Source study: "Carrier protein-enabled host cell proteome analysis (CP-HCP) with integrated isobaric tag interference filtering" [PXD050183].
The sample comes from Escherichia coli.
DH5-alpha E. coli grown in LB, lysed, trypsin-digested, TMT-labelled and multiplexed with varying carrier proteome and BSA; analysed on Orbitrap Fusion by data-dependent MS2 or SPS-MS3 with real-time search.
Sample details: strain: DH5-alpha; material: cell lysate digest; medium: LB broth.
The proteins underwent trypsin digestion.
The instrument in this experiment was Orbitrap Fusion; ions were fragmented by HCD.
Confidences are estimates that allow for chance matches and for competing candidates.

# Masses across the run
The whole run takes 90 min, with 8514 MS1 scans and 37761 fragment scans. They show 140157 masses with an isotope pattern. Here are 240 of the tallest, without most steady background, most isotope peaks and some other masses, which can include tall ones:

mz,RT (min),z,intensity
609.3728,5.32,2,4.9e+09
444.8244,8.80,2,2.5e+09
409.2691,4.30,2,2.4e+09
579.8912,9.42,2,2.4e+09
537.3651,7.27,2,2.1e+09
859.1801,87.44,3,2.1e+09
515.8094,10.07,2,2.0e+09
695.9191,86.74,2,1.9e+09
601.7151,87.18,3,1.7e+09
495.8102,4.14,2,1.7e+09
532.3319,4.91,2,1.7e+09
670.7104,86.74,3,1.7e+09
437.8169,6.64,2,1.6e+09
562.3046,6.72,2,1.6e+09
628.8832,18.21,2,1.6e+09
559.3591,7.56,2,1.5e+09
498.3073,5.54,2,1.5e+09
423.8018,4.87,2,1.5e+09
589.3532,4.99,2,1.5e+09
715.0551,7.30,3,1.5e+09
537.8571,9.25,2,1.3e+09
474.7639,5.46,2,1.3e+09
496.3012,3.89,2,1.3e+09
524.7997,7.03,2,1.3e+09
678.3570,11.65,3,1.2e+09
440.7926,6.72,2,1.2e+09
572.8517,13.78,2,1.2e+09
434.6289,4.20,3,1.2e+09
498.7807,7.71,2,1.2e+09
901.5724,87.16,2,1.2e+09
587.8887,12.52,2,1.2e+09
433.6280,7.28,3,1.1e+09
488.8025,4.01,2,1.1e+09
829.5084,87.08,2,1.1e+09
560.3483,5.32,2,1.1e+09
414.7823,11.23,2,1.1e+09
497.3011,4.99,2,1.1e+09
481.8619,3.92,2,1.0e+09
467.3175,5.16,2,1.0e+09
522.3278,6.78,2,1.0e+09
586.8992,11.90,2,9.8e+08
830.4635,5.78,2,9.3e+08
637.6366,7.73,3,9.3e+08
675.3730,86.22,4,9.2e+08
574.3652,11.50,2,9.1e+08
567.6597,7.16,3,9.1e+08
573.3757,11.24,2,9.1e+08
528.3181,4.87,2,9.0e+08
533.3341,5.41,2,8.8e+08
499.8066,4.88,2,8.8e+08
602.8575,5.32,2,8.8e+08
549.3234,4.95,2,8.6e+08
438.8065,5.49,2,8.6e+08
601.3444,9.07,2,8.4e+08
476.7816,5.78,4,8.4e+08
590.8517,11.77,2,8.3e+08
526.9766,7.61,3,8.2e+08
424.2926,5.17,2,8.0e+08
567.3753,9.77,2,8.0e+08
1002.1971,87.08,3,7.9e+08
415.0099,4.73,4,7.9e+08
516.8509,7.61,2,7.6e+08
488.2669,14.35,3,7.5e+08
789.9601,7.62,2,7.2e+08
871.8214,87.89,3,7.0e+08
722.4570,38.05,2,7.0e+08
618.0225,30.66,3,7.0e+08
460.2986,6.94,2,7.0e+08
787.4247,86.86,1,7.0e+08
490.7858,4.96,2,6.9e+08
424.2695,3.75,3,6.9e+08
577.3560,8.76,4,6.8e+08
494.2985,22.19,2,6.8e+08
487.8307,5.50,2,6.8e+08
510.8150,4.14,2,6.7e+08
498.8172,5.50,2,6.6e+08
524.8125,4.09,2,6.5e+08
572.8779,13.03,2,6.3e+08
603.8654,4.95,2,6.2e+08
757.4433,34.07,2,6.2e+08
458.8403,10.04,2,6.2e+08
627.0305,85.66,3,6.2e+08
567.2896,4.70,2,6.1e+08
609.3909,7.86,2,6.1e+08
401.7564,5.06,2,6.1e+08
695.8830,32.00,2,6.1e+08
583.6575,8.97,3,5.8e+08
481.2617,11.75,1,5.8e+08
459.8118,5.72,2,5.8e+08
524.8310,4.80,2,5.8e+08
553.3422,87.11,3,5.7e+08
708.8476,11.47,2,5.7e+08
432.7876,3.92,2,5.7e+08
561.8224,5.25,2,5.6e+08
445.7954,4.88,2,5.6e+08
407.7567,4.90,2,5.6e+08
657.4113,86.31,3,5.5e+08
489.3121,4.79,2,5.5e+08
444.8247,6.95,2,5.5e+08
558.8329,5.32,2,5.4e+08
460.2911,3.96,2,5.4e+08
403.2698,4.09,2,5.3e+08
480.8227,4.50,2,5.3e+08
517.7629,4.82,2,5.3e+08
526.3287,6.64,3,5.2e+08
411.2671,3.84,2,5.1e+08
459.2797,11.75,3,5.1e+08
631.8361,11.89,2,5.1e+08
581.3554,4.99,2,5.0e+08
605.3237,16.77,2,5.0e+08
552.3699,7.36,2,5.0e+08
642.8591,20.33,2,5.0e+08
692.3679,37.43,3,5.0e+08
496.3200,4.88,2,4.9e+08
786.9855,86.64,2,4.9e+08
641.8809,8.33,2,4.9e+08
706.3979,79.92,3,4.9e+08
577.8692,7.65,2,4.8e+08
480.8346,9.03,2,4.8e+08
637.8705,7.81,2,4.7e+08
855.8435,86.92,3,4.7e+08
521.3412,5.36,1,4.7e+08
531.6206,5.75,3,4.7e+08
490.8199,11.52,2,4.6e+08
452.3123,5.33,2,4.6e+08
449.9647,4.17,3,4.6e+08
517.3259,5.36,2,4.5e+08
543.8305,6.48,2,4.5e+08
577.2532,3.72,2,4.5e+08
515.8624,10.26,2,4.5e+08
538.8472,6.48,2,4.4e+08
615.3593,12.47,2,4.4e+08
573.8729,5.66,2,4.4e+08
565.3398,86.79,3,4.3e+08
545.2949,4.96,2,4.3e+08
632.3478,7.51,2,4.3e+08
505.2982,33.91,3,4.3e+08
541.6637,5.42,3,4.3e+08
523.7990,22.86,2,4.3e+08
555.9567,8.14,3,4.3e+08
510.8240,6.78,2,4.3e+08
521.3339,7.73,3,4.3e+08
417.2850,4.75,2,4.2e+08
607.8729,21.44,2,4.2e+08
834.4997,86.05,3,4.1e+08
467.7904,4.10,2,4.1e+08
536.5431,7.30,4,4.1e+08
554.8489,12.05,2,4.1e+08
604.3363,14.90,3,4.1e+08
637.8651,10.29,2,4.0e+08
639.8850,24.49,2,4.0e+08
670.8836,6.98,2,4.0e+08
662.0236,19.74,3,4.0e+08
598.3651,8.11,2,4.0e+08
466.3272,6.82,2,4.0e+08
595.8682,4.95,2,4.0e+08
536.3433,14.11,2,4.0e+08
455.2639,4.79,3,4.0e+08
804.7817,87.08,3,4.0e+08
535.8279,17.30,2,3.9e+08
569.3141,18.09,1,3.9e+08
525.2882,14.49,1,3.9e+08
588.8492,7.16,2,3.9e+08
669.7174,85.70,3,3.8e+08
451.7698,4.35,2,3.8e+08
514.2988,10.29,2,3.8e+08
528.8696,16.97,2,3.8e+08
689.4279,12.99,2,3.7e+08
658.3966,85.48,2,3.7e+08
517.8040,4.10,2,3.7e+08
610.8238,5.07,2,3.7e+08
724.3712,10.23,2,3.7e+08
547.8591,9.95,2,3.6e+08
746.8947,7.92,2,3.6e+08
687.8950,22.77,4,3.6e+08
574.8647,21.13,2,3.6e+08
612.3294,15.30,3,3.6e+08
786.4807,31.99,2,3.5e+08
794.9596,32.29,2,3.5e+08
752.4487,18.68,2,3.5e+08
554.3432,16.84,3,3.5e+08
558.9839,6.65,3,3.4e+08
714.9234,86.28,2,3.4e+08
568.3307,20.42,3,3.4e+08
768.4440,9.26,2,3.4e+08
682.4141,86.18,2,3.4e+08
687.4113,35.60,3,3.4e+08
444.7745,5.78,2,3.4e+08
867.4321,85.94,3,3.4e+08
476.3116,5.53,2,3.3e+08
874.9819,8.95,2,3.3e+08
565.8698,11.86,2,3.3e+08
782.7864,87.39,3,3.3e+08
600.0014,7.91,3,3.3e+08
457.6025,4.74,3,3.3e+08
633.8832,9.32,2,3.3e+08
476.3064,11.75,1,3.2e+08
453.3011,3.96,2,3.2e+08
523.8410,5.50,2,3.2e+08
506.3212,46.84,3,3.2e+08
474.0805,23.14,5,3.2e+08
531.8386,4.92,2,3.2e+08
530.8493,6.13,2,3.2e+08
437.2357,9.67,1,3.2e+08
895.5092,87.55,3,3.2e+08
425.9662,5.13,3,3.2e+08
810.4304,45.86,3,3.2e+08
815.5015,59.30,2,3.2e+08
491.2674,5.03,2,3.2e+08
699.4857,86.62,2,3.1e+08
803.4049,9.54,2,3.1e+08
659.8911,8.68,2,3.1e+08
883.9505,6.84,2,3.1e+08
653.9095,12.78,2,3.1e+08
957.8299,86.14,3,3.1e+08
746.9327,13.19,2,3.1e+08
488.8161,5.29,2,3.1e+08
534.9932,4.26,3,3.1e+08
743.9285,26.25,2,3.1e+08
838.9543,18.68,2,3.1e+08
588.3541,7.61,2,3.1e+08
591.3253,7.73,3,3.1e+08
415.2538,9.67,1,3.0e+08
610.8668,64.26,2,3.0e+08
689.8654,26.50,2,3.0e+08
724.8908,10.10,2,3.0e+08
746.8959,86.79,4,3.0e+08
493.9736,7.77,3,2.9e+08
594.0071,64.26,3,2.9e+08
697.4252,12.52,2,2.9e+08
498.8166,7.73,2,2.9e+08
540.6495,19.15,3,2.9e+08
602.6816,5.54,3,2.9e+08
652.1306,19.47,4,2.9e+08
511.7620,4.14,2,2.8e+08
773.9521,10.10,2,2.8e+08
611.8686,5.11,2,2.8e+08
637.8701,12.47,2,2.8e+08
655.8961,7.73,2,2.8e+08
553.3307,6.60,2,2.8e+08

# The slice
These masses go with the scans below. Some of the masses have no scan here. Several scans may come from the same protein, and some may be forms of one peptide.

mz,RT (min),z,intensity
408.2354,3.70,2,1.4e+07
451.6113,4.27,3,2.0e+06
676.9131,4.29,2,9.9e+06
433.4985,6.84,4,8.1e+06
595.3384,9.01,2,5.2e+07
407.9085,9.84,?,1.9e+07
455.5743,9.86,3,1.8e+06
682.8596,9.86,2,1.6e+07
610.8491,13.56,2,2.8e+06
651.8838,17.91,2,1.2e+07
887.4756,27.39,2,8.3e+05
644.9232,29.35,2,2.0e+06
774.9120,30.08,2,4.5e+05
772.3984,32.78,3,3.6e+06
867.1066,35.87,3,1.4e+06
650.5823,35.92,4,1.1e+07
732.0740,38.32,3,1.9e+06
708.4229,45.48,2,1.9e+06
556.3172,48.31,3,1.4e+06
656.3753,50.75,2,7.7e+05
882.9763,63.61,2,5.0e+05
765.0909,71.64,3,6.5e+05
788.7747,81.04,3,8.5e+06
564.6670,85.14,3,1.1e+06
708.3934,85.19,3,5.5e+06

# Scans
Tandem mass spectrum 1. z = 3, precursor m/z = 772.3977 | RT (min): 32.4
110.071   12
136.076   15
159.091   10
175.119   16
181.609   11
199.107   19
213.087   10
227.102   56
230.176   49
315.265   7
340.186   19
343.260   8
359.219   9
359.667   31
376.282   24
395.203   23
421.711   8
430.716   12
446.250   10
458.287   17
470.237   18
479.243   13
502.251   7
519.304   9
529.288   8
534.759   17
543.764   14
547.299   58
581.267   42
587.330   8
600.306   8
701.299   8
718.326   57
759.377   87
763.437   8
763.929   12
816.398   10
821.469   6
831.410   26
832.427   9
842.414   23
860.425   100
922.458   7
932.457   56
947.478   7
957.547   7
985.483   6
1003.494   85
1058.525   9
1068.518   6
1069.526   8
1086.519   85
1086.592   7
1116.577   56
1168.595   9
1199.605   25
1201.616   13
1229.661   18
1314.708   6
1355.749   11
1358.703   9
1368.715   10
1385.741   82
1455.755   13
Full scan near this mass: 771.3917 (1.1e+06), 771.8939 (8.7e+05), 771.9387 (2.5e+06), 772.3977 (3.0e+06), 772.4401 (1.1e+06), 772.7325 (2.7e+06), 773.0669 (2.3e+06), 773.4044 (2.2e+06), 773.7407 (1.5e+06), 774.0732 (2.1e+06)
Match: (tmt)-ESTPDTPEIIATIHGEGYR
Chance of being right: 99%
Other contenders: n/a
Protein: Aerobic respiration control protein ArcA (arcA, P0A9Q3)
Annotated peaks:
b6: 860.425
b5: 759.377
y9: 1003.494
b8: 1086.519
b3: 547.299
y6: 718.326
y10: 1116.577
internal PE: 227.102
y8: 932.457
y5: 581.267
y6^2: 359.667
y7: 831.410
b9: 1199.605
b6-H2O: 842.414
y3: 395.203
internal TP: 199.107
internal PEI: 340.186
y11: 1229.661
y1: 175.119
imm(Y): 136.076
y13: 1455.755
imm(H): 110.071
internal PD: 213.087
a8: 1058.525
y12: 1358.703
a6: 832.427
y6-NH3: 701.299
b3-H2O: 529.288
y9^2: 502.251
y9-H2O: 985.483

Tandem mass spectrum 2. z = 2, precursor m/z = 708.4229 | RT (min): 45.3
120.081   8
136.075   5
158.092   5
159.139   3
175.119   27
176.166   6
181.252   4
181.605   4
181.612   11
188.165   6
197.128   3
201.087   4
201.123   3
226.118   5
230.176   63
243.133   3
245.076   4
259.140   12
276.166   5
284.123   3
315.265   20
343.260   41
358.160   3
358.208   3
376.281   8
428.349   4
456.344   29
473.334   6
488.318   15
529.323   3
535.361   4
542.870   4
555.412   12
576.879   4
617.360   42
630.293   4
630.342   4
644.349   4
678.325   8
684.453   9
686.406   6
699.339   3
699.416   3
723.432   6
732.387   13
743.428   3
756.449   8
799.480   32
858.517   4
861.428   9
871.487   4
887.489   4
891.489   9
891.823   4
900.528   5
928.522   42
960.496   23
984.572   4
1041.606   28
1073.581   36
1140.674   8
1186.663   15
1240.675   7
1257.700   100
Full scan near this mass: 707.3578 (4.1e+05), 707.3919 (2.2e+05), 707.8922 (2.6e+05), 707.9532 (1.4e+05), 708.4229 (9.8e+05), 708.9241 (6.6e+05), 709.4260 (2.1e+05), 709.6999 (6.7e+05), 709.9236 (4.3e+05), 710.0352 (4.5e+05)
Match: (tmt)-LIVEDELVTR
Chance of being right: 99%
Other contenders: n/a
Protein: Aerobic respiration control protein ArcA (arcA, P0A9Q3)
Annotated peaks:
y5: 617.360
b6: 928.522
b1: 343.260
y9: 1073.581
b5: 799.480
b2: 456.344
b7: 1041.606
y1: 175.119
y8: 960.496
a1: 315.265
y4: 488.318
y6: 732.387
b3: 555.412
y2-NH3: 259.140
b4: 684.453
y7: 861.428
b8: 1140.674
y2: 276.166
y1-NH3: 158.092
a6: 900.528
internal ED: 245.076
a2: 428.349
parent-H2O^2: 699.416
y3-NH3: 358.208
internal VT: 201.123
internal DEL: 358.160
internal EL: 243.133

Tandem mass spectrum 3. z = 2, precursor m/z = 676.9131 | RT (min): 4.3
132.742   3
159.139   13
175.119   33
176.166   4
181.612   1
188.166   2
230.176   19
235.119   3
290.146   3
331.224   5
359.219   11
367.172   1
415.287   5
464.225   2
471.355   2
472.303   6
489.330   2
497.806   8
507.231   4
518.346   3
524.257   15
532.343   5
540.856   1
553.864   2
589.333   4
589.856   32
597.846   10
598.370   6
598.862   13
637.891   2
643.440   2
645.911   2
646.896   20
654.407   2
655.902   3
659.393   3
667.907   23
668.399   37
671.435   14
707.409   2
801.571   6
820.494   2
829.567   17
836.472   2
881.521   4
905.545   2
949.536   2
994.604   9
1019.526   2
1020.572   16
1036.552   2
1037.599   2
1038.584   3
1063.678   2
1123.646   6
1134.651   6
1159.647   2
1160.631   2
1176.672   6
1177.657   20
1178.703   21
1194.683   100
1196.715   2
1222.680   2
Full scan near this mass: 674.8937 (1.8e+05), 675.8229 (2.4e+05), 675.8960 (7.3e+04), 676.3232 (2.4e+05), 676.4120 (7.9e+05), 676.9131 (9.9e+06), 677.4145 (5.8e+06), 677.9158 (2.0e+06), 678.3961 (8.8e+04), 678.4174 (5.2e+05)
Match: (tmt)-ELK(tmt)PHDR
Chance of being right: 90%
Other contenders: n/a
Protein: Aerobic respiration control protein ArcA (arcA, P0A9Q3)
Annotated peaks:
parent-NH3^2: 668.399
y1: 175.119
b6^2: 589.856
parent-H2O^2: 667.907
b6: 1178.703
b3: 829.567
y4: 524.257
b1: 359.219
y6: 994.604
y6^2: 497.806
a3: 801.571
b2: 472.303
b5^2: 532.343
a1: 331.224
y4-NH3: 507.231
y5: 881.521
internal PH: 235.119
y2: 290.146
b5: 1063.678
internal LK(tmt): 471.355
internal K(tmt)PHD: 707.409

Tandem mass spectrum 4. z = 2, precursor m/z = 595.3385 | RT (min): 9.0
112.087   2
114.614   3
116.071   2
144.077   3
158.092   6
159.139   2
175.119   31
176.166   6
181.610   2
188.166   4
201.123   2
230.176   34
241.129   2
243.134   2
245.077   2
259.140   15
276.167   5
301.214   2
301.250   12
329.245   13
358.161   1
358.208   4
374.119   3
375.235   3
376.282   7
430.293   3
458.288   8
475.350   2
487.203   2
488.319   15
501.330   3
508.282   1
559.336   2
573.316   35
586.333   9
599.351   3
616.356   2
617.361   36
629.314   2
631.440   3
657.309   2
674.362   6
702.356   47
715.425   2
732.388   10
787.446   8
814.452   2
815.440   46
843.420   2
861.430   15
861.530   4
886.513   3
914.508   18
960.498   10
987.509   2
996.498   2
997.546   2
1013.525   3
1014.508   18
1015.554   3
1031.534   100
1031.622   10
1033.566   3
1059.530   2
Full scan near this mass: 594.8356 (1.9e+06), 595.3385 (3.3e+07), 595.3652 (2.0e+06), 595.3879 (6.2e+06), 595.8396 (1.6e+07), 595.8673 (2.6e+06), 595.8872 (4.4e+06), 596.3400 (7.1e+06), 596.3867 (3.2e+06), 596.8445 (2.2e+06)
Compared with scan 2, this peptide measures about 226.17 Da lighter. The peaks in common include scan 2's y1, y2, y4, y5, y6 and y7. Shifted by that mass: scan 2's b3 to 329.245 (b1 here), b4 to 458.288 (b2 here), b5 to 573.316 (b3 here), b6 to 702.356 (b4 here), b7 to 815.440 (b5 here).
Match: (tmt)-VEDELVTR
Chance of being right: 99%
Other contenders: n/a
Protein: Aerobic respiration control protein ArcA (arcA, P0A9Q3)
Annotated peaks:
b4: 702.356
b5: 815.440
y5: 617.361
b3: 573.316
y1: 175.119
b6: 914.508
y4: 488.319
y7: 861.430
y2-NH3: 259.140
b1: 329.245
y6: 732.388
parent-H2O^2: 586.333
b2: 458.288
a5: 787.446
y1-NH3: 158.092
a4: 674.362
y2: 276.167
y3-NH3: 358.208
a2: 430.293
a6: 886.513
b7: 1015.554
y5-H2O: 599.351
internal EDE: 374.119
y3: 375.235
internal VT: 201.123
internal EDEL: 487.203
internal ED: 245.077
b7-H2O: 997.546
internal EL: 243.134
y7-H2O: 843.420
imm(R-NH3): 112.087
internal DEL: 358.161

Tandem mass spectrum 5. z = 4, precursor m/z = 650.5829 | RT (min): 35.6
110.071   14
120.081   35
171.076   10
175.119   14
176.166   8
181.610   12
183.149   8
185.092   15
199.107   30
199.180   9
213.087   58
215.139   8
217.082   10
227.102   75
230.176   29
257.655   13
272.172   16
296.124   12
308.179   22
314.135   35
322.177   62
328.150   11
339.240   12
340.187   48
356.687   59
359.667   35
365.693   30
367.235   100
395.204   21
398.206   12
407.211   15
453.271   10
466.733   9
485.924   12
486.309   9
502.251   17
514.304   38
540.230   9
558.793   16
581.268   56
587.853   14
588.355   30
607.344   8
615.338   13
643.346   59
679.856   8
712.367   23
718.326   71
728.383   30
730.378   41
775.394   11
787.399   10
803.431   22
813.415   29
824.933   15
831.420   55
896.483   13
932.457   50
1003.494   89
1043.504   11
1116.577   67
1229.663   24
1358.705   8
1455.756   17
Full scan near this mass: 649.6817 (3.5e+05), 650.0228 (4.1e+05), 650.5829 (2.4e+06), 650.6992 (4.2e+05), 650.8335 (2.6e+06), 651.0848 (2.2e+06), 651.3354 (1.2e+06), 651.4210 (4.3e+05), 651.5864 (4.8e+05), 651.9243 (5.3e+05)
Relative to scan 1, this peptide measures about 284.13 Da heavier. Shared peaks include that scan's y6^2, y8, y9, y9^2, y10, y11, y12 and y13. Shifted by that mass: that scan's b3 to 831.420 (b5 here), b5 to 1043.504 (b7 here).
Match: (tmt)-HFESTPDTPEIIATIHGEGYR
Chance of being right: 99%
Other contenders: n/a
Protein: Aerobic respiration control protein ArcA (arcA, P0A9Q3)
Annotated peaks:
y9: 1003.494
internal PE: 227.102
y6: 718.326
y10: 1116.577
b3^2: 322.177
b4-H2O^2: 356.687
b3: 643.346
internal PD: 213.087
y5: 581.268
b5: 831.420
y8: 932.457
internal PEI: 340.187
b4: 730.378
internal TPD: 314.135
imm(F): 120.081
y6^2: 359.667
internal TP: 199.107
b4^2: 365.693
y13^2: 728.383
b5-H2O: 813.415
y11: 1229.663
b4-H2O: 712.367
y3: 395.204
y9^2: 502.251
y13: 1455.756
y10^2: 558.793
b5-H2O^2: 407.211
internal PD-CO: 185.092
y1: 175.119
imm(H): 110.071
b2^2: 257.655
y11^2: 615.338
y13^3: 485.924
internal TPD-H2O: 296.124
b7: 1043.504
internal TPE: 328.150
internal PEII: 453.271
internal ES: 217.082
y8^2: 466.733
internal PDTPE: 540.230
internal TI: 215.139
y12: 1358.705
y12^2: 679.856

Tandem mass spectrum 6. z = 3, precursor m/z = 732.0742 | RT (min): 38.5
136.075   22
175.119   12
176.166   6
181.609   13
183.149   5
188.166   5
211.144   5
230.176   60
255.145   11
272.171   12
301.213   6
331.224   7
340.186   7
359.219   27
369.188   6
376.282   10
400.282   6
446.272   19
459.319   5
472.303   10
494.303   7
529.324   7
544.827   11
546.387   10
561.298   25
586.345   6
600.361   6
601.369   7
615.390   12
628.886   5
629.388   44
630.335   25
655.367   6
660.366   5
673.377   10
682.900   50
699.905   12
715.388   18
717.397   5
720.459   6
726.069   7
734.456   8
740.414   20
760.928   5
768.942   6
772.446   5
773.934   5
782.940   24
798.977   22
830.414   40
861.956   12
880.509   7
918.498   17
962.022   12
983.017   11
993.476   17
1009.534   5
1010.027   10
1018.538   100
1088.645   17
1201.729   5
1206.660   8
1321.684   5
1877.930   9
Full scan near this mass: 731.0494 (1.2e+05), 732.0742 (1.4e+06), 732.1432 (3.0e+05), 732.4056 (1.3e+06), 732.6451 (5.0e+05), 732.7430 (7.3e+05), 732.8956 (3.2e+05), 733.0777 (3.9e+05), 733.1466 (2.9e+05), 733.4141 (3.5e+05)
Match: (tmt)-EIGADDYITK(tmt)PFNPR
Chance of being right: 99%
Other contenders: n/a
Protein: Aerobic respiration control protein ArcA (arcA, P0A9Q3)
Annotated peaks:
y9^2: 682.900
b6: 830.414
b1: 359.219
y5: 630.335
b10^2: 782.940
imm(Y): 136.075
y10^2: 740.414
b5: 715.388
y14^2: 918.498
b7: 993.476
y7: 1088.645
y2: 272.171
b13^2: 962.022
y13^2: 861.956
y1: 175.119
y2-NH3: 255.145
y7^2: 544.827
b2: 472.303
parent-H2O^3: 726.069
a1: 331.224
y6^2: 494.303
y8^2: 601.369
b3: 529.324
y3-NH3: 369.188
b4: 600.361
y8: 1201.729
b10-H2O^2: 773.934

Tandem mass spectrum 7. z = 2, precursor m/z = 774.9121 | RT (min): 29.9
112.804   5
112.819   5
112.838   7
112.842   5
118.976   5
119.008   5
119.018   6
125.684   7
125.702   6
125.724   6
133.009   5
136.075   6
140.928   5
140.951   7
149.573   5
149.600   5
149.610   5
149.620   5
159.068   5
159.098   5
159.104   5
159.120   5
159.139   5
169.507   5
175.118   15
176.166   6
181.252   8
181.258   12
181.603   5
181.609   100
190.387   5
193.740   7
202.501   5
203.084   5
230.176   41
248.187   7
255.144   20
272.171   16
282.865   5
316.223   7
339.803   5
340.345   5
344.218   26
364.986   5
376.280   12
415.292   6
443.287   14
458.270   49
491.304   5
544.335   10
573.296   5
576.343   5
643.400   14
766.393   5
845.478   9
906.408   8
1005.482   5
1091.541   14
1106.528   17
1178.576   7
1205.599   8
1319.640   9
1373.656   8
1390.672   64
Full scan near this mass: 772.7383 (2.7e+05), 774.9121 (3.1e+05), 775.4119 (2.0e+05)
Match: (tmt)-NVTVMAMDSVPR
Chance of being right: 99%
Other contenders: n/a
Protein: NAD(P) transhydrogenase subunit alpha (pntA, P07001)
Annotated peaks:
y4: 458.270
b1: 344.218
y2-NH3: 255.144
y10: 1106.528
y2: 272.171
y1: 175.118
b2: 443.287
b8: 1091.541
b4: 643.400
b3: 544.335
b6: 845.478
y8: 906.408
y11: 1205.599
b9: 1178.576
a1: 316.223
a2: 415.292
parent-NH3^2: 766.393
y9: 1005.482
y5: 573.296

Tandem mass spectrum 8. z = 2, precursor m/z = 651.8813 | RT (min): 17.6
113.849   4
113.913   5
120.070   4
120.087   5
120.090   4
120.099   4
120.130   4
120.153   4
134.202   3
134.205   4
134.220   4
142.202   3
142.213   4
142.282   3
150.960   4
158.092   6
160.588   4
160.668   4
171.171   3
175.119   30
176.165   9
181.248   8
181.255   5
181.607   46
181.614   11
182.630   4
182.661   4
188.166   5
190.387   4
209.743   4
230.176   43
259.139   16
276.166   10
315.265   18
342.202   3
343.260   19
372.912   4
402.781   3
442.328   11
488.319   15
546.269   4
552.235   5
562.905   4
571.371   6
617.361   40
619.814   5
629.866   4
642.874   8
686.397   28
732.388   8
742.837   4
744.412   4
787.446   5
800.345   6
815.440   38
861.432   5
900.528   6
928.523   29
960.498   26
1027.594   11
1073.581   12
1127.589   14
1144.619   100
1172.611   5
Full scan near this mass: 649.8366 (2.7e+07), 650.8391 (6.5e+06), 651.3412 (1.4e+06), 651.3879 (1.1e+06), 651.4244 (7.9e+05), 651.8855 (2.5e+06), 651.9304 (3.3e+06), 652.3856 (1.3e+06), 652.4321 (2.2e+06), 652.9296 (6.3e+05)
Relative to scan 2, this peptide measures about 113.08 Da lighter. Shared peaks include scan 2's b1, y1, y2, y4, y5, y6, y7 and y8. Moved by the same mass: that scan's b3 to 442.328 (b2 here), b4 to 571.371 (b3 here), b5 to 686.397 (b4 here), b6 to 815.440 (b5 here), b7 to 928.523 (b6 here).
Match: (tmt)-IVEDELVTR
Chance of being right: 99%
Other contenders: n/a
Protein: Aerobic respiration control protein ArcA (arcA, P0A9Q3)
Annotated peaks:
y5: 617.361
b5: 815.440
y1: 175.119
b6: 928.523
b4: 686.397
y8: 960.498
b1: 343.260
a1: 315.265
y2-NH3: 259.139
y4: 488.319
b2: 442.328
b7: 1027.594
y2: 276.166
y6: 732.388
parent-H2O^2: 642.874
b3: 571.371
a6: 900.528
y1-NH3: 158.092
a5: 787.446
y7: 861.432
internal ELV: 342.202

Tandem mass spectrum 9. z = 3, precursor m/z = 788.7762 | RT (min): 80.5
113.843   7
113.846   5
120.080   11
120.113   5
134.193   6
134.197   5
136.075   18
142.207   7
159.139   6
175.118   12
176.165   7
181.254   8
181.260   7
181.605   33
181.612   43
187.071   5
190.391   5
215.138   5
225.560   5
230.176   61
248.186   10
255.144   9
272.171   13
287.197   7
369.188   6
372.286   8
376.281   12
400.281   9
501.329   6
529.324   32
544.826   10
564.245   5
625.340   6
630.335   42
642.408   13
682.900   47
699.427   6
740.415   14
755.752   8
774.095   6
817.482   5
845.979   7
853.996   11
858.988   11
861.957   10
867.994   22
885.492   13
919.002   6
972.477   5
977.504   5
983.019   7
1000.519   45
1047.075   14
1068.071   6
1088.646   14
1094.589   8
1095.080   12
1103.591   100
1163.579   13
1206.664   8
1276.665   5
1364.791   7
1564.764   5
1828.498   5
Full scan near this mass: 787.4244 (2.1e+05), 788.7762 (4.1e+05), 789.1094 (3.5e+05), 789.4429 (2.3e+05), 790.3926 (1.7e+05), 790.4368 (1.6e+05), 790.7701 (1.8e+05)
Relative to scan 6, this peptide measures about 170.11 Da heavier. Recurring here: scan 6's y1, y2, y5, y7, y7^2, y9^2, y10^2 and y13^2. Shifted by that mass: scan 6's b1 to 529.324 (b3 here), b2 to 642.408 (b4 here), b3 to 699.427 (b5 here), b5 to 885.492 (b7 here), b6 to 1000.519 (b8 here).
Match: (tmt)-GLEIGADDYITK(tmt)PFNPR
Chance of being right: 99%
Other contenders: n/a
Protein: Aerobic respiration control protein ArcA (arcA, P0A9Q3)
Annotated peaks:
y9^2: 682.900
b8: 1000.519
y5: 630.335
b3: 529.324
b12^2: 867.994
imm(Y): 136.075
y7: 1088.646
b15^2: 1047.075
y10^2: 740.415
b4: 642.408
b7: 885.492
b9: 1163.579
y2: 272.171
y1: 175.118
b12-H2O^2: 858.988
imm(F): 120.080
y7^2: 544.826
y13^2: 861.957
y2-NH3: 255.144
b2: 400.281
a2: 372.286
y9: 1364.791
y15^2: 983.019
b5: 699.427
y3-NH3: 369.188
a3: 501.329
internal IT: 215.138
b10: 1276.665
internal AD: 187.071

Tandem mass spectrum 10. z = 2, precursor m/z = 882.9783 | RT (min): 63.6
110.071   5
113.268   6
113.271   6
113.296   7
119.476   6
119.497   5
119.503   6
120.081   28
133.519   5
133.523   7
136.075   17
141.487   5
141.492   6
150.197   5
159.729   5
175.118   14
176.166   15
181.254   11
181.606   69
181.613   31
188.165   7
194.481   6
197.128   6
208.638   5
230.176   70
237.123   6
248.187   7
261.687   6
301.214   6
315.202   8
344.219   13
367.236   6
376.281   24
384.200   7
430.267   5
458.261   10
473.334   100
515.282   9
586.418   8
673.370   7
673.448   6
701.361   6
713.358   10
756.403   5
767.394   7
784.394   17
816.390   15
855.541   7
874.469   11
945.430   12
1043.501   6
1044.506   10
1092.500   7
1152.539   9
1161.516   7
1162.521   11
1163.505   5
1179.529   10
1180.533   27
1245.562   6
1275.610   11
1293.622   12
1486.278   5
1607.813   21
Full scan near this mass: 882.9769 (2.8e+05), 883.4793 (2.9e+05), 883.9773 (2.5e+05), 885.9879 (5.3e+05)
Match: (tmt)-NNGWDEFSIPK(tmt)
Chance of being right: 99%
Other contenders: n/a
Protein: Class B acid phosphatase (aphA, P0AE22)
Annotated peaks:
y2: 473.334
imm(F): 120.081
y1: 376.281
b5: 816.390
b1: 344.219
b6: 945.430
parent-NH3^2: 874.469
b8-NH3: 1162.521
b9-NH3: 1275.610
b2: 458.261
b8: 1179.529
b3: 515.282
y3: 586.418
a4: 673.370
b8-H2O: 1161.516
b7: 1092.500
y4: 673.448
b4: 701.361
a2: 430.267

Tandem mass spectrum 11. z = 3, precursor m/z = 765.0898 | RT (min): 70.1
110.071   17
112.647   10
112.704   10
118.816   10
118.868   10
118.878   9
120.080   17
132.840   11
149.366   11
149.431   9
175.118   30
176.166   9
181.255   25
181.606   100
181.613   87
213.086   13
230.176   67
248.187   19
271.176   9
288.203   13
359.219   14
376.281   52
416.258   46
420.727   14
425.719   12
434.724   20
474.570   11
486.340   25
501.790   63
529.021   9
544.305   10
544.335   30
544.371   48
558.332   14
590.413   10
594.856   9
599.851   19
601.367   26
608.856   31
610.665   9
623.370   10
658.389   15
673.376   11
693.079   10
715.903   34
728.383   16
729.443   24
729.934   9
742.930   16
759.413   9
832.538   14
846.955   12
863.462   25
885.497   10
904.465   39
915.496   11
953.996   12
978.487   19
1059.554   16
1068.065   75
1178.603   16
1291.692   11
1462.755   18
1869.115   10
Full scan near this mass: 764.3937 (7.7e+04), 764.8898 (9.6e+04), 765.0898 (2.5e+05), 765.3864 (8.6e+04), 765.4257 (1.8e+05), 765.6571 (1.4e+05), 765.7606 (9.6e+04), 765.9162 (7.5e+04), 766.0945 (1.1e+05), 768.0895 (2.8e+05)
Match: (tmt)-EK(tmt)DGNITVDFDDVVIR
Chance of being right: 99%
Other contenders: n/a
Protein: NAD(P) transhydrogenase subunit alpha (pntA, P07001)
Annotated peaks:
b5^2: 501.790
b3^2: 416.258
b12^2: 904.465
b9^2: 715.903
b7^2: 608.856
y1: 175.118
y5: 601.367
y7: 863.462
y4: 486.340
b7-H2O^2: 599.851
y8: 978.487
y13: 1462.755
imm(F): 120.080
y9-H2O: 1059.554
y10: 1178.603
b8^2: 658.389
b6^2: 558.332
b1: 359.219
y2: 288.203
b11^2: 846.955
b13^2: 953.996
y11: 1291.692
y2-NH3: 271.176
parent-NH3^3: 759.413

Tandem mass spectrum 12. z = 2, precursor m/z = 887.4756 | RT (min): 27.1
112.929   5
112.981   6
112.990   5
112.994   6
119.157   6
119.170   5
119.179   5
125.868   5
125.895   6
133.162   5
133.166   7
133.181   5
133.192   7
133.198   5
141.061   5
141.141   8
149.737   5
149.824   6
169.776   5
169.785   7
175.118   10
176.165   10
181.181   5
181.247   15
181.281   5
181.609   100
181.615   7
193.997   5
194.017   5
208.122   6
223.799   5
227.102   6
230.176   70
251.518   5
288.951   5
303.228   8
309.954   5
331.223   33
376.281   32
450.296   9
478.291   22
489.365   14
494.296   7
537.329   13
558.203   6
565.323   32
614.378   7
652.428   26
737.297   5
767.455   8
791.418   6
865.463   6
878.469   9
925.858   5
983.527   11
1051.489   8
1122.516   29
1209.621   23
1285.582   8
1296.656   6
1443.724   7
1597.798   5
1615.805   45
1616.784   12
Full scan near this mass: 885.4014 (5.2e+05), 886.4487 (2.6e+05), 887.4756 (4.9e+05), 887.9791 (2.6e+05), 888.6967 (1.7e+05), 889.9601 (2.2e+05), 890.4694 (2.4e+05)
Match: (tmt)-TFSPESEDYLK(tmt)
Chance of being right: 99%
Other contenders: n/a
Protein: Class B acid phosphatase (aphA, P0AE22)
Annotated peaks:
b1: 331.223
y1: 376.281
b3: 565.323
b8: 1122.516
y3: 652.428
y8: 1209.621
b2: 478.291
y2: 489.365
a3: 537.329
y6: 983.527
parent-H2O^2: 878.469
a2: 450.296
y4: 767.455
b9: 1285.582
a1: 303.228
y10: 1443.724
b5: 791.418
y9: 1296.656

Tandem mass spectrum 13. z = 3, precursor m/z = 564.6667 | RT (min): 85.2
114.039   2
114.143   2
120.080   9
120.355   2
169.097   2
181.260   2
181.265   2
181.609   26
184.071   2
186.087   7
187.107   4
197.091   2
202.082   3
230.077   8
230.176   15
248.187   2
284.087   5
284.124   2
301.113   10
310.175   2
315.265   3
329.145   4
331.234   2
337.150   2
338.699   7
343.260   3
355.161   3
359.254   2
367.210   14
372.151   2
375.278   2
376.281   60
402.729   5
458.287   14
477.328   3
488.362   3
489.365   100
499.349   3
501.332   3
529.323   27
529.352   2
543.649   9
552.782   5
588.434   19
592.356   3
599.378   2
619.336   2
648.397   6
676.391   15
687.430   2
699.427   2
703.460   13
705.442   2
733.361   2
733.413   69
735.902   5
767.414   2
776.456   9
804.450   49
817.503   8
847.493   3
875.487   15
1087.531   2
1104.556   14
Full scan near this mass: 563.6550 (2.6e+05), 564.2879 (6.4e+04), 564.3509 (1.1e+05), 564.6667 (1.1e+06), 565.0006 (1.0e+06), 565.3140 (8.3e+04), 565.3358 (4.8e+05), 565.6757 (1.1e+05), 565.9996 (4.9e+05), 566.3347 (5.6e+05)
Match: (tmt)-IDNMRNMVLK(tmt)
Chance of being right: 70%
Other contenders: n/a
Protein: Probable acyl-CoA dehydrogenase YdiO (ydiO, P0A9V0), if the peptide is right
Annotated peaks:
y2: 489.365
y1: 376.281
y3: 588.434
b7: 1104.556
b2: 458.287
b7^2: 552.782
b1: 343.260
a1: 315.265
b7-NH3: 1087.531
y1-NH3: 359.254

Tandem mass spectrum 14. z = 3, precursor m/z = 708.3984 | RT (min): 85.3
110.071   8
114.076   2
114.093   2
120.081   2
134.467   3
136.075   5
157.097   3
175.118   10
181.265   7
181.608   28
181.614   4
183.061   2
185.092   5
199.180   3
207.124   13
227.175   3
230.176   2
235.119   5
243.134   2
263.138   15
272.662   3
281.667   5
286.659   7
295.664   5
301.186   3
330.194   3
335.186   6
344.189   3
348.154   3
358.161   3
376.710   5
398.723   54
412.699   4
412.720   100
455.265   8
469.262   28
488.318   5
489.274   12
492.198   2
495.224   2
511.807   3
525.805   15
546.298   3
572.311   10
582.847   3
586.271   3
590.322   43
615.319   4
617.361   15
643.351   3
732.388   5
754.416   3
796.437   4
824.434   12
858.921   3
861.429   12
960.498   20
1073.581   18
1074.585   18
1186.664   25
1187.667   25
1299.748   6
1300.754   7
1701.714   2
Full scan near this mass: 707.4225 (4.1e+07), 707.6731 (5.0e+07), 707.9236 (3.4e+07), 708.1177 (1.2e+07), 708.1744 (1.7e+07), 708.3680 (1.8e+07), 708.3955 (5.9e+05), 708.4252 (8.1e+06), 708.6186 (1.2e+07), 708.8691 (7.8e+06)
Against scan 2, this peptide measures about 707.34 Da heavier. Shared peaks include that scan's y1, y4, y5, y6, y7, y8 and y9.
Match: (tmt)-MQTPHILIVEDELVTR
Chance of being right: 99%
Other contenders: n/a
Protein: Aerobic respiration control protein ArcA (arcA, P0A9Q3)
Annotated peaks:
b5^2: 412.720
b3: 590.322
b6^2: 469.262
y10 M+1: 1187.667
y10: 1186.664
y8: 960.498
y9 M+1: 1074.585
y9: 1073.581
b7^2: 525.805
y5: 617.361
internal PH-CO: 207.124
b2: 489.274
y7: 861.429
b5: 824.434
y1: 175.118
b3-H2O: 572.311
imm(H): 110.071
y11 M+1: 1300.754
y11: 1299.748
y4: 488.318
internal PH: 235.119
y6: 732.388
a5: 796.437
internal IL-CO: 199.180
internal IL: 227.175
internal DEL: 358.161
internal EL: 243.134

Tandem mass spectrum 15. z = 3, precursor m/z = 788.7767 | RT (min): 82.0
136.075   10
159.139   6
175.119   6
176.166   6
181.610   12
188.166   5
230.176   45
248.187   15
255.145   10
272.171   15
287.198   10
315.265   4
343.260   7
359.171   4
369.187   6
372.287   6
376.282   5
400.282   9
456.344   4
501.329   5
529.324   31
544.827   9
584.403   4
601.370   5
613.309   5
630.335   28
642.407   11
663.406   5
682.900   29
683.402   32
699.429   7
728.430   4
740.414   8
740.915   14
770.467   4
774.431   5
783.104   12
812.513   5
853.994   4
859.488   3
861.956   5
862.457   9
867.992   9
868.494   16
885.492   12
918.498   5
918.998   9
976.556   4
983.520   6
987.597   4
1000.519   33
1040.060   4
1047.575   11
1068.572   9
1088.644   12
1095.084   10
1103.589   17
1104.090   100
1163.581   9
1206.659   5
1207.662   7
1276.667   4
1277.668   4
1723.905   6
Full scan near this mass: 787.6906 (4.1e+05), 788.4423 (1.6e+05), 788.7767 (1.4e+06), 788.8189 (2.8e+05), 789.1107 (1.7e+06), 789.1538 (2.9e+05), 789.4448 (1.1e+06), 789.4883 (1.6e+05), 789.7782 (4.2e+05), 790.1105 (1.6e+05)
Same precursor as scan 9, but 2 min later. Shared peaks include that scan's y1, y2, y5, y7, y7^2, y9^2, y10^2 and y13^2.
Match: (tmt)-GLEIGADDYITK(tmt)PFNPR
Chance of being right: 99%
Other contenders: n/a
Protein: Aerobic respiration control protein ArcA (arcA, P0A9Q3)
Annotated peaks:
b8: 1000.519
y9^2 M+1: 683.402
b3: 529.324
y9^2: 682.900
y5: 630.335
b12^2 M+1: 868.494
y2: 272.171
y10^2 M+1: 740.915
b7: 885.492
y7: 1088.644
parent-NH3^3: 783.104
b4: 642.407
imm(Y): 136.075
y2-NH3: 255.145
b2: 400.282
y14^2 M+1: 918.998
b12^2: 867.992
y13^2 M+1: 862.457
b9: 1163.581
y7^2: 544.827
y10^2: 740.414
b5: 699.429
a2: 372.287
y1: 175.119
y3-NH3: 369.187
y13^2: 861.956
y8^2: 601.370
a3: 501.329
y14^2: 918.498
y5-NH3: 613.309
internal PFN: 359.171
b6: 770.467
b10 M+1: 1277.668
y6: 987.597
b10: 1276.667

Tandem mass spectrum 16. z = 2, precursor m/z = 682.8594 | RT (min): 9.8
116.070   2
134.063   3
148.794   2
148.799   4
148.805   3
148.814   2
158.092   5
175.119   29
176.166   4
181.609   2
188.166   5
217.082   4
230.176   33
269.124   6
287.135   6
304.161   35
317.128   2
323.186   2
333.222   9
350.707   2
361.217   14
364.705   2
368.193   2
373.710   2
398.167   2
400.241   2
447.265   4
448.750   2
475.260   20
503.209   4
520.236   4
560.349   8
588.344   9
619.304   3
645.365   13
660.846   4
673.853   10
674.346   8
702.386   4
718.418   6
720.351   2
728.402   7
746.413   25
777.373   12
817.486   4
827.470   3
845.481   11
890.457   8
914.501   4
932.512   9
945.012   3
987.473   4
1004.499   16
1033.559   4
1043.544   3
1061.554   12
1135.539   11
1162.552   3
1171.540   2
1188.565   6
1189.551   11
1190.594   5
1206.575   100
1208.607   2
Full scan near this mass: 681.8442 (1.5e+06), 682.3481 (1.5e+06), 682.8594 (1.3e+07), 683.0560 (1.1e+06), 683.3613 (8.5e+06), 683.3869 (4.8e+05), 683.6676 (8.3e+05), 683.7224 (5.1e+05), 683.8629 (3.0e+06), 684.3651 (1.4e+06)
Match: (tmt)-MNLGTVSEER
Chance of being right: 99%
Other contenders: n/a
Protein: Aerobic respiration control protein ArcA (arcA, P0A9Q3)
Annotated peaks:
y2: 304.161
y1: 175.119
b5: 746.413
b2: 475.260
y9: 1004.499
b1: 361.217
b4: 645.365
y7: 777.373
b8: 1061.554
b6: 845.481
parent-H2O^2: 673.853
a1: 333.222
b3: 588.344
b7: 932.512
a3: 560.349
y8: 890.457
parent-NH3^2: 674.346
b5-H2O: 728.402
y2-NH3: 287.135
a5: 718.418
y1-NH3: 158.092
b9: 1190.594
b7-H2O: 914.501
a8: 1033.559
y4: 520.236
y9-NH3: 987.473
a2: 447.265
y4-NH3: 503.209
internal SE: 217.082
a6: 817.486
b6-H2O: 827.470
b8-H2O: 1043.544
y5: 619.304
y6: 720.351

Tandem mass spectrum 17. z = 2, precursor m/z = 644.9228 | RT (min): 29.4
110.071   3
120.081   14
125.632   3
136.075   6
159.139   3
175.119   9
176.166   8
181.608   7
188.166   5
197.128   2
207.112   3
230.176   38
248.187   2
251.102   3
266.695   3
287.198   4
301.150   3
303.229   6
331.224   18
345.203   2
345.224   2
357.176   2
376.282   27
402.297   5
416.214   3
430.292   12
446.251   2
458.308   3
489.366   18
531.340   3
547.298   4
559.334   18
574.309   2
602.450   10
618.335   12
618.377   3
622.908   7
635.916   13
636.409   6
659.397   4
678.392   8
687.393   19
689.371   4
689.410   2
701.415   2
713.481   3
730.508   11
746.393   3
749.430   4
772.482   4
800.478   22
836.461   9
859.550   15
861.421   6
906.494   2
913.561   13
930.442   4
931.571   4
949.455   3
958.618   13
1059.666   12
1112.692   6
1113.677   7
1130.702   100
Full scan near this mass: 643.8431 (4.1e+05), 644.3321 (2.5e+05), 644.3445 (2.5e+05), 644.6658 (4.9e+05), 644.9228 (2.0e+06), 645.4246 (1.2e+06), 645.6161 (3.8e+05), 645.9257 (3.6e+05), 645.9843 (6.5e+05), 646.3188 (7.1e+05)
Match: (tmt)-TVEQLLK(tmt)
Chance of being right: 99%
Other contenders: n/a
Protein: NAD(P) transhydrogenase subunit alpha (pntA, P07001)
Annotated peaks:
y1: 376.282
b5: 800.478
b4: 687.393
b1: 331.224
y2: 489.366
b3: 559.334
y5: 859.550
b6: 913.561
y6: 958.618
parent-H2O^2: 635.916
b2: 430.292
y4: 730.508
y3: 602.450
parent-NH3^2: 636.409
a1: 303.229
a2: 402.297
a5: 772.482
a4: 659.397
a3: 531.340
y4-NH3: 713.481

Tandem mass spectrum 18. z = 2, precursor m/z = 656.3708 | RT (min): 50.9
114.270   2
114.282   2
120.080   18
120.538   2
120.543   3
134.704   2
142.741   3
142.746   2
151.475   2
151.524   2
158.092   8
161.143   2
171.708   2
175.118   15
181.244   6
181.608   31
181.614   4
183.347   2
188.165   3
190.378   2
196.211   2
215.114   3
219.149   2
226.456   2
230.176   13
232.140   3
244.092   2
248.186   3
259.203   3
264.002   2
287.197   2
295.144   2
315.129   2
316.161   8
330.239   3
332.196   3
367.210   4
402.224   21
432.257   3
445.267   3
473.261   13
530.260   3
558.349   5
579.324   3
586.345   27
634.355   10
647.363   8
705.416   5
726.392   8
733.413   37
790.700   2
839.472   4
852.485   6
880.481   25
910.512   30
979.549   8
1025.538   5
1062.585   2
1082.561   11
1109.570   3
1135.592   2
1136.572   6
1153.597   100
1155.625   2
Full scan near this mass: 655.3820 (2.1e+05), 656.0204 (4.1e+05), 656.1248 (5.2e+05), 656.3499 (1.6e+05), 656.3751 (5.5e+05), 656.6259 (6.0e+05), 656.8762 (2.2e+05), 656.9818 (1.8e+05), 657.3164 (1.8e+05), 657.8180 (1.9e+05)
Match: (tmt)-GDAIFFVTGR
Chance of being right: 99%
Other contenders: n/a
Protein: Class B acid phosphatase (aphA, P0AE22)
Annotated peaks:
b5: 733.413
y8: 910.512
b4: 586.345
b6: 880.481
b2: 402.224
imm(F): 120.080
y1: 175.118
b3: 473.261
y6: 726.392
y1-NH3: 158.092
parent-H2O^2: 647.363
b7: 979.549
y3-NH3: 316.161
a6: 852.485
a5: 705.416
y9: 1025.538
a4: 558.349
y7: 839.472
y2: 232.140
y4: 432.257
y5: 579.324
y2-NH3: 215.114
a3: 445.267
internal AIF: 332.196
internal FF: 295.144
b8-H2O: 1062.585

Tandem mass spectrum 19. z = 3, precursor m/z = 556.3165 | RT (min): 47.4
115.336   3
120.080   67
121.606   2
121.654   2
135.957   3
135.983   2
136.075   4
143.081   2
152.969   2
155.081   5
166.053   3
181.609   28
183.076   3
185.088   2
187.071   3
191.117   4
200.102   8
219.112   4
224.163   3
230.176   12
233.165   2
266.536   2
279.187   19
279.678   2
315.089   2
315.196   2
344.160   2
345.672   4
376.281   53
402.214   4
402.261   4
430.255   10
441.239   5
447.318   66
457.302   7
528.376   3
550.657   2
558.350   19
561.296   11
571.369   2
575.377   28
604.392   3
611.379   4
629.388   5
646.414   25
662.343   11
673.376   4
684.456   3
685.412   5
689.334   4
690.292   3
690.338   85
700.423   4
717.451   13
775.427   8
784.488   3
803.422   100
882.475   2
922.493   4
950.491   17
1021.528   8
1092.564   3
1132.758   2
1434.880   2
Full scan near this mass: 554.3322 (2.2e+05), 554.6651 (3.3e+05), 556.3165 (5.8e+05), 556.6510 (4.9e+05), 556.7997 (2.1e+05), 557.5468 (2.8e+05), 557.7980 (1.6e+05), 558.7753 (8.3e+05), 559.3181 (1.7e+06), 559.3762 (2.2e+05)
Match: (tmt)-AEMELFAAQAK(tmt)
Chance of being right: 99%
Other contenders: n/a
Protein: NAD(P) transhydrogenase subunit alpha (pntA, P07001)
Annotated peaks:
b5: 803.422
b4: 690.338
imm(F): 120.080
y2: 447.318
y1: 376.281
y3: 575.377
y4: 646.414
y3-NH3: 558.350
b6: 950.491
y5: 717.451
b3: 561.296
a4: 662.343
b2: 430.255
a5: 775.427
b7: 1021.528
y4-NH3: 629.388
a6: 922.493
internal FA: 219.112
a2: 402.261
y5-NH3: 700.423
internal FA-CO: 191.117
b8: 1092.564
y2^2: 224.163
internal AA: 143.081
y3-NH3^2: 279.678
y4-NH3^2: 315.196

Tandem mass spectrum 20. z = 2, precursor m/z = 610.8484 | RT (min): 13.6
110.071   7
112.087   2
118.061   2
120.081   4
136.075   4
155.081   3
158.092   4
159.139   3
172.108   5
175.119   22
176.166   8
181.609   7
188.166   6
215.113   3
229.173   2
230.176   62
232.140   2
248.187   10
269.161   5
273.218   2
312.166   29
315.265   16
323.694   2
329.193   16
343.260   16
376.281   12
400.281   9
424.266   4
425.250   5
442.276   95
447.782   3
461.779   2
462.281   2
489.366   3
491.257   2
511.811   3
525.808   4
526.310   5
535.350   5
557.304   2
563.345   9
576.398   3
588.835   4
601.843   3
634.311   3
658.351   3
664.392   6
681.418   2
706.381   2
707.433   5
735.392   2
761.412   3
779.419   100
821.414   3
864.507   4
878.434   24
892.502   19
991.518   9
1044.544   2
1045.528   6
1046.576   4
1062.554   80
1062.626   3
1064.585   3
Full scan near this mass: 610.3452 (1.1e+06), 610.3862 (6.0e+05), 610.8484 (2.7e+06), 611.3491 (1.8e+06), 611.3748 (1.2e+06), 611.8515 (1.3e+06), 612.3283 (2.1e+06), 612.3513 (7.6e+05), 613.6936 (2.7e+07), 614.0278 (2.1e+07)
Match: (tmt)-IGYTDLPGR
Chance of being right: 99%
Other contenders: n/a
Protein: NAD(P) transhydrogenase subunit alpha (pntA, P07001)
Annotated peaks:
b5: 779.419
y4: 442.276
y3-NH3: 312.166
y8: 878.434
y1: 175.119
b6: 892.502
y3: 329.193
b4: 664.392
y4-NH3: 425.250
y4-H2O: 424.266
a6: 864.507
y1-NH3: 158.092
imm(Y): 136.075
b8: 1046.576
internal PG: 155.081
parent-H2O^2: 601.843
y6: 658.351
y7: 821.414
y2-NH3: 215.113
y5: 557.304
y2: 232.140
imm(R-NH3): 112.087

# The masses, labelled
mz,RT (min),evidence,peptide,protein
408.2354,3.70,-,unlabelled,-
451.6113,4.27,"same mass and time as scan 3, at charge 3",(tmt)-ELK(tmt)PHDR,arcA
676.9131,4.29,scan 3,(tmt)-ELK(tmt)PHDR,arcA
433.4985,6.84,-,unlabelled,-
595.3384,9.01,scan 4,(tmt)-VEDELVTR,arcA
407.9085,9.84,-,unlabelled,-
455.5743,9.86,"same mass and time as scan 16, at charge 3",(tmt)-MNLGTVSEER,arcA
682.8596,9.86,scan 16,(tmt)-MNLGTVSEER,arcA
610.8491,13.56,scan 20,(tmt)-IGYTDLPGR,pntA
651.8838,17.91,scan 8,(tmt)-IVEDELVTR,arcA
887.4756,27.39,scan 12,(tmt)-TFSPESEDYLK(tmt),aphA
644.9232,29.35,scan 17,(tmt)-TVEQLLK(tmt),pntA
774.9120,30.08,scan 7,(tmt)-NVTVMAMDSVPR,pntA
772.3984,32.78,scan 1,(tmt)-ESTPDTPEIIATIHGEGYR,arcA
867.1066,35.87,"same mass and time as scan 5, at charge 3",(tmt)-HFESTPDTPEIIATIHGEGYR,arcA
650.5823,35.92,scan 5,(tmt)-HFESTPDTPEIIATIHGEGYR,arcA
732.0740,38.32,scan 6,(tmt)-EIGADDYITK(tmt)PFNPR,arcA
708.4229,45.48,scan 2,(tmt)-LIVEDELVTR,arcA
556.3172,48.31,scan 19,(tmt)-AEMELFAAQAK(tmt),pntA
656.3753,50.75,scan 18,(tmt)-GDAIFFVTGR,aphA
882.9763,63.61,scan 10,(tmt)-NNGWDEFSIPK(tmt),aphA
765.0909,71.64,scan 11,(tmt)-EK(tmt)DGNITVDFDDVVIR,pntA
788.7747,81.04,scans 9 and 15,(tmt)-GLEIGADDYITK(tmt)PFNPR,arcA
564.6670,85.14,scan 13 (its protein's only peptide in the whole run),(tmt)-IDNMRNMVLK(tmt) (uncertain),"ydiO, if the peptide is right (rests on one peptide)"
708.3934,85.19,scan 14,(tmt)-MQTPHILIVEDELVTR,arcA

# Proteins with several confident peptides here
- Scans 1, 2, 3, 4, 5, 6, 8, 9, 14, 15 and 16: 10 peptides of Aerobic respiration control protein ArcA (arcA, P0A9Q3). These scans cover residues 1-16, 92-108, 122-131, 193-199 and 211-231 of its 238 residues.
- Scans 7, 11, 17, 19 and 20: 5 peptides of NAD(P) transhydrogenase subunit alpha (pntA, P07001). These scans cover residues 22-28, 109-120, 237-247, 310-318 and 341-356 of its 510 residues.
- Scans 10, 12 and 18: 3 peptides of Class B acid phosphatase (aphA, P0AE22). These scans cover residues 87-97, 106-116 and 130-139 of its 237 residues.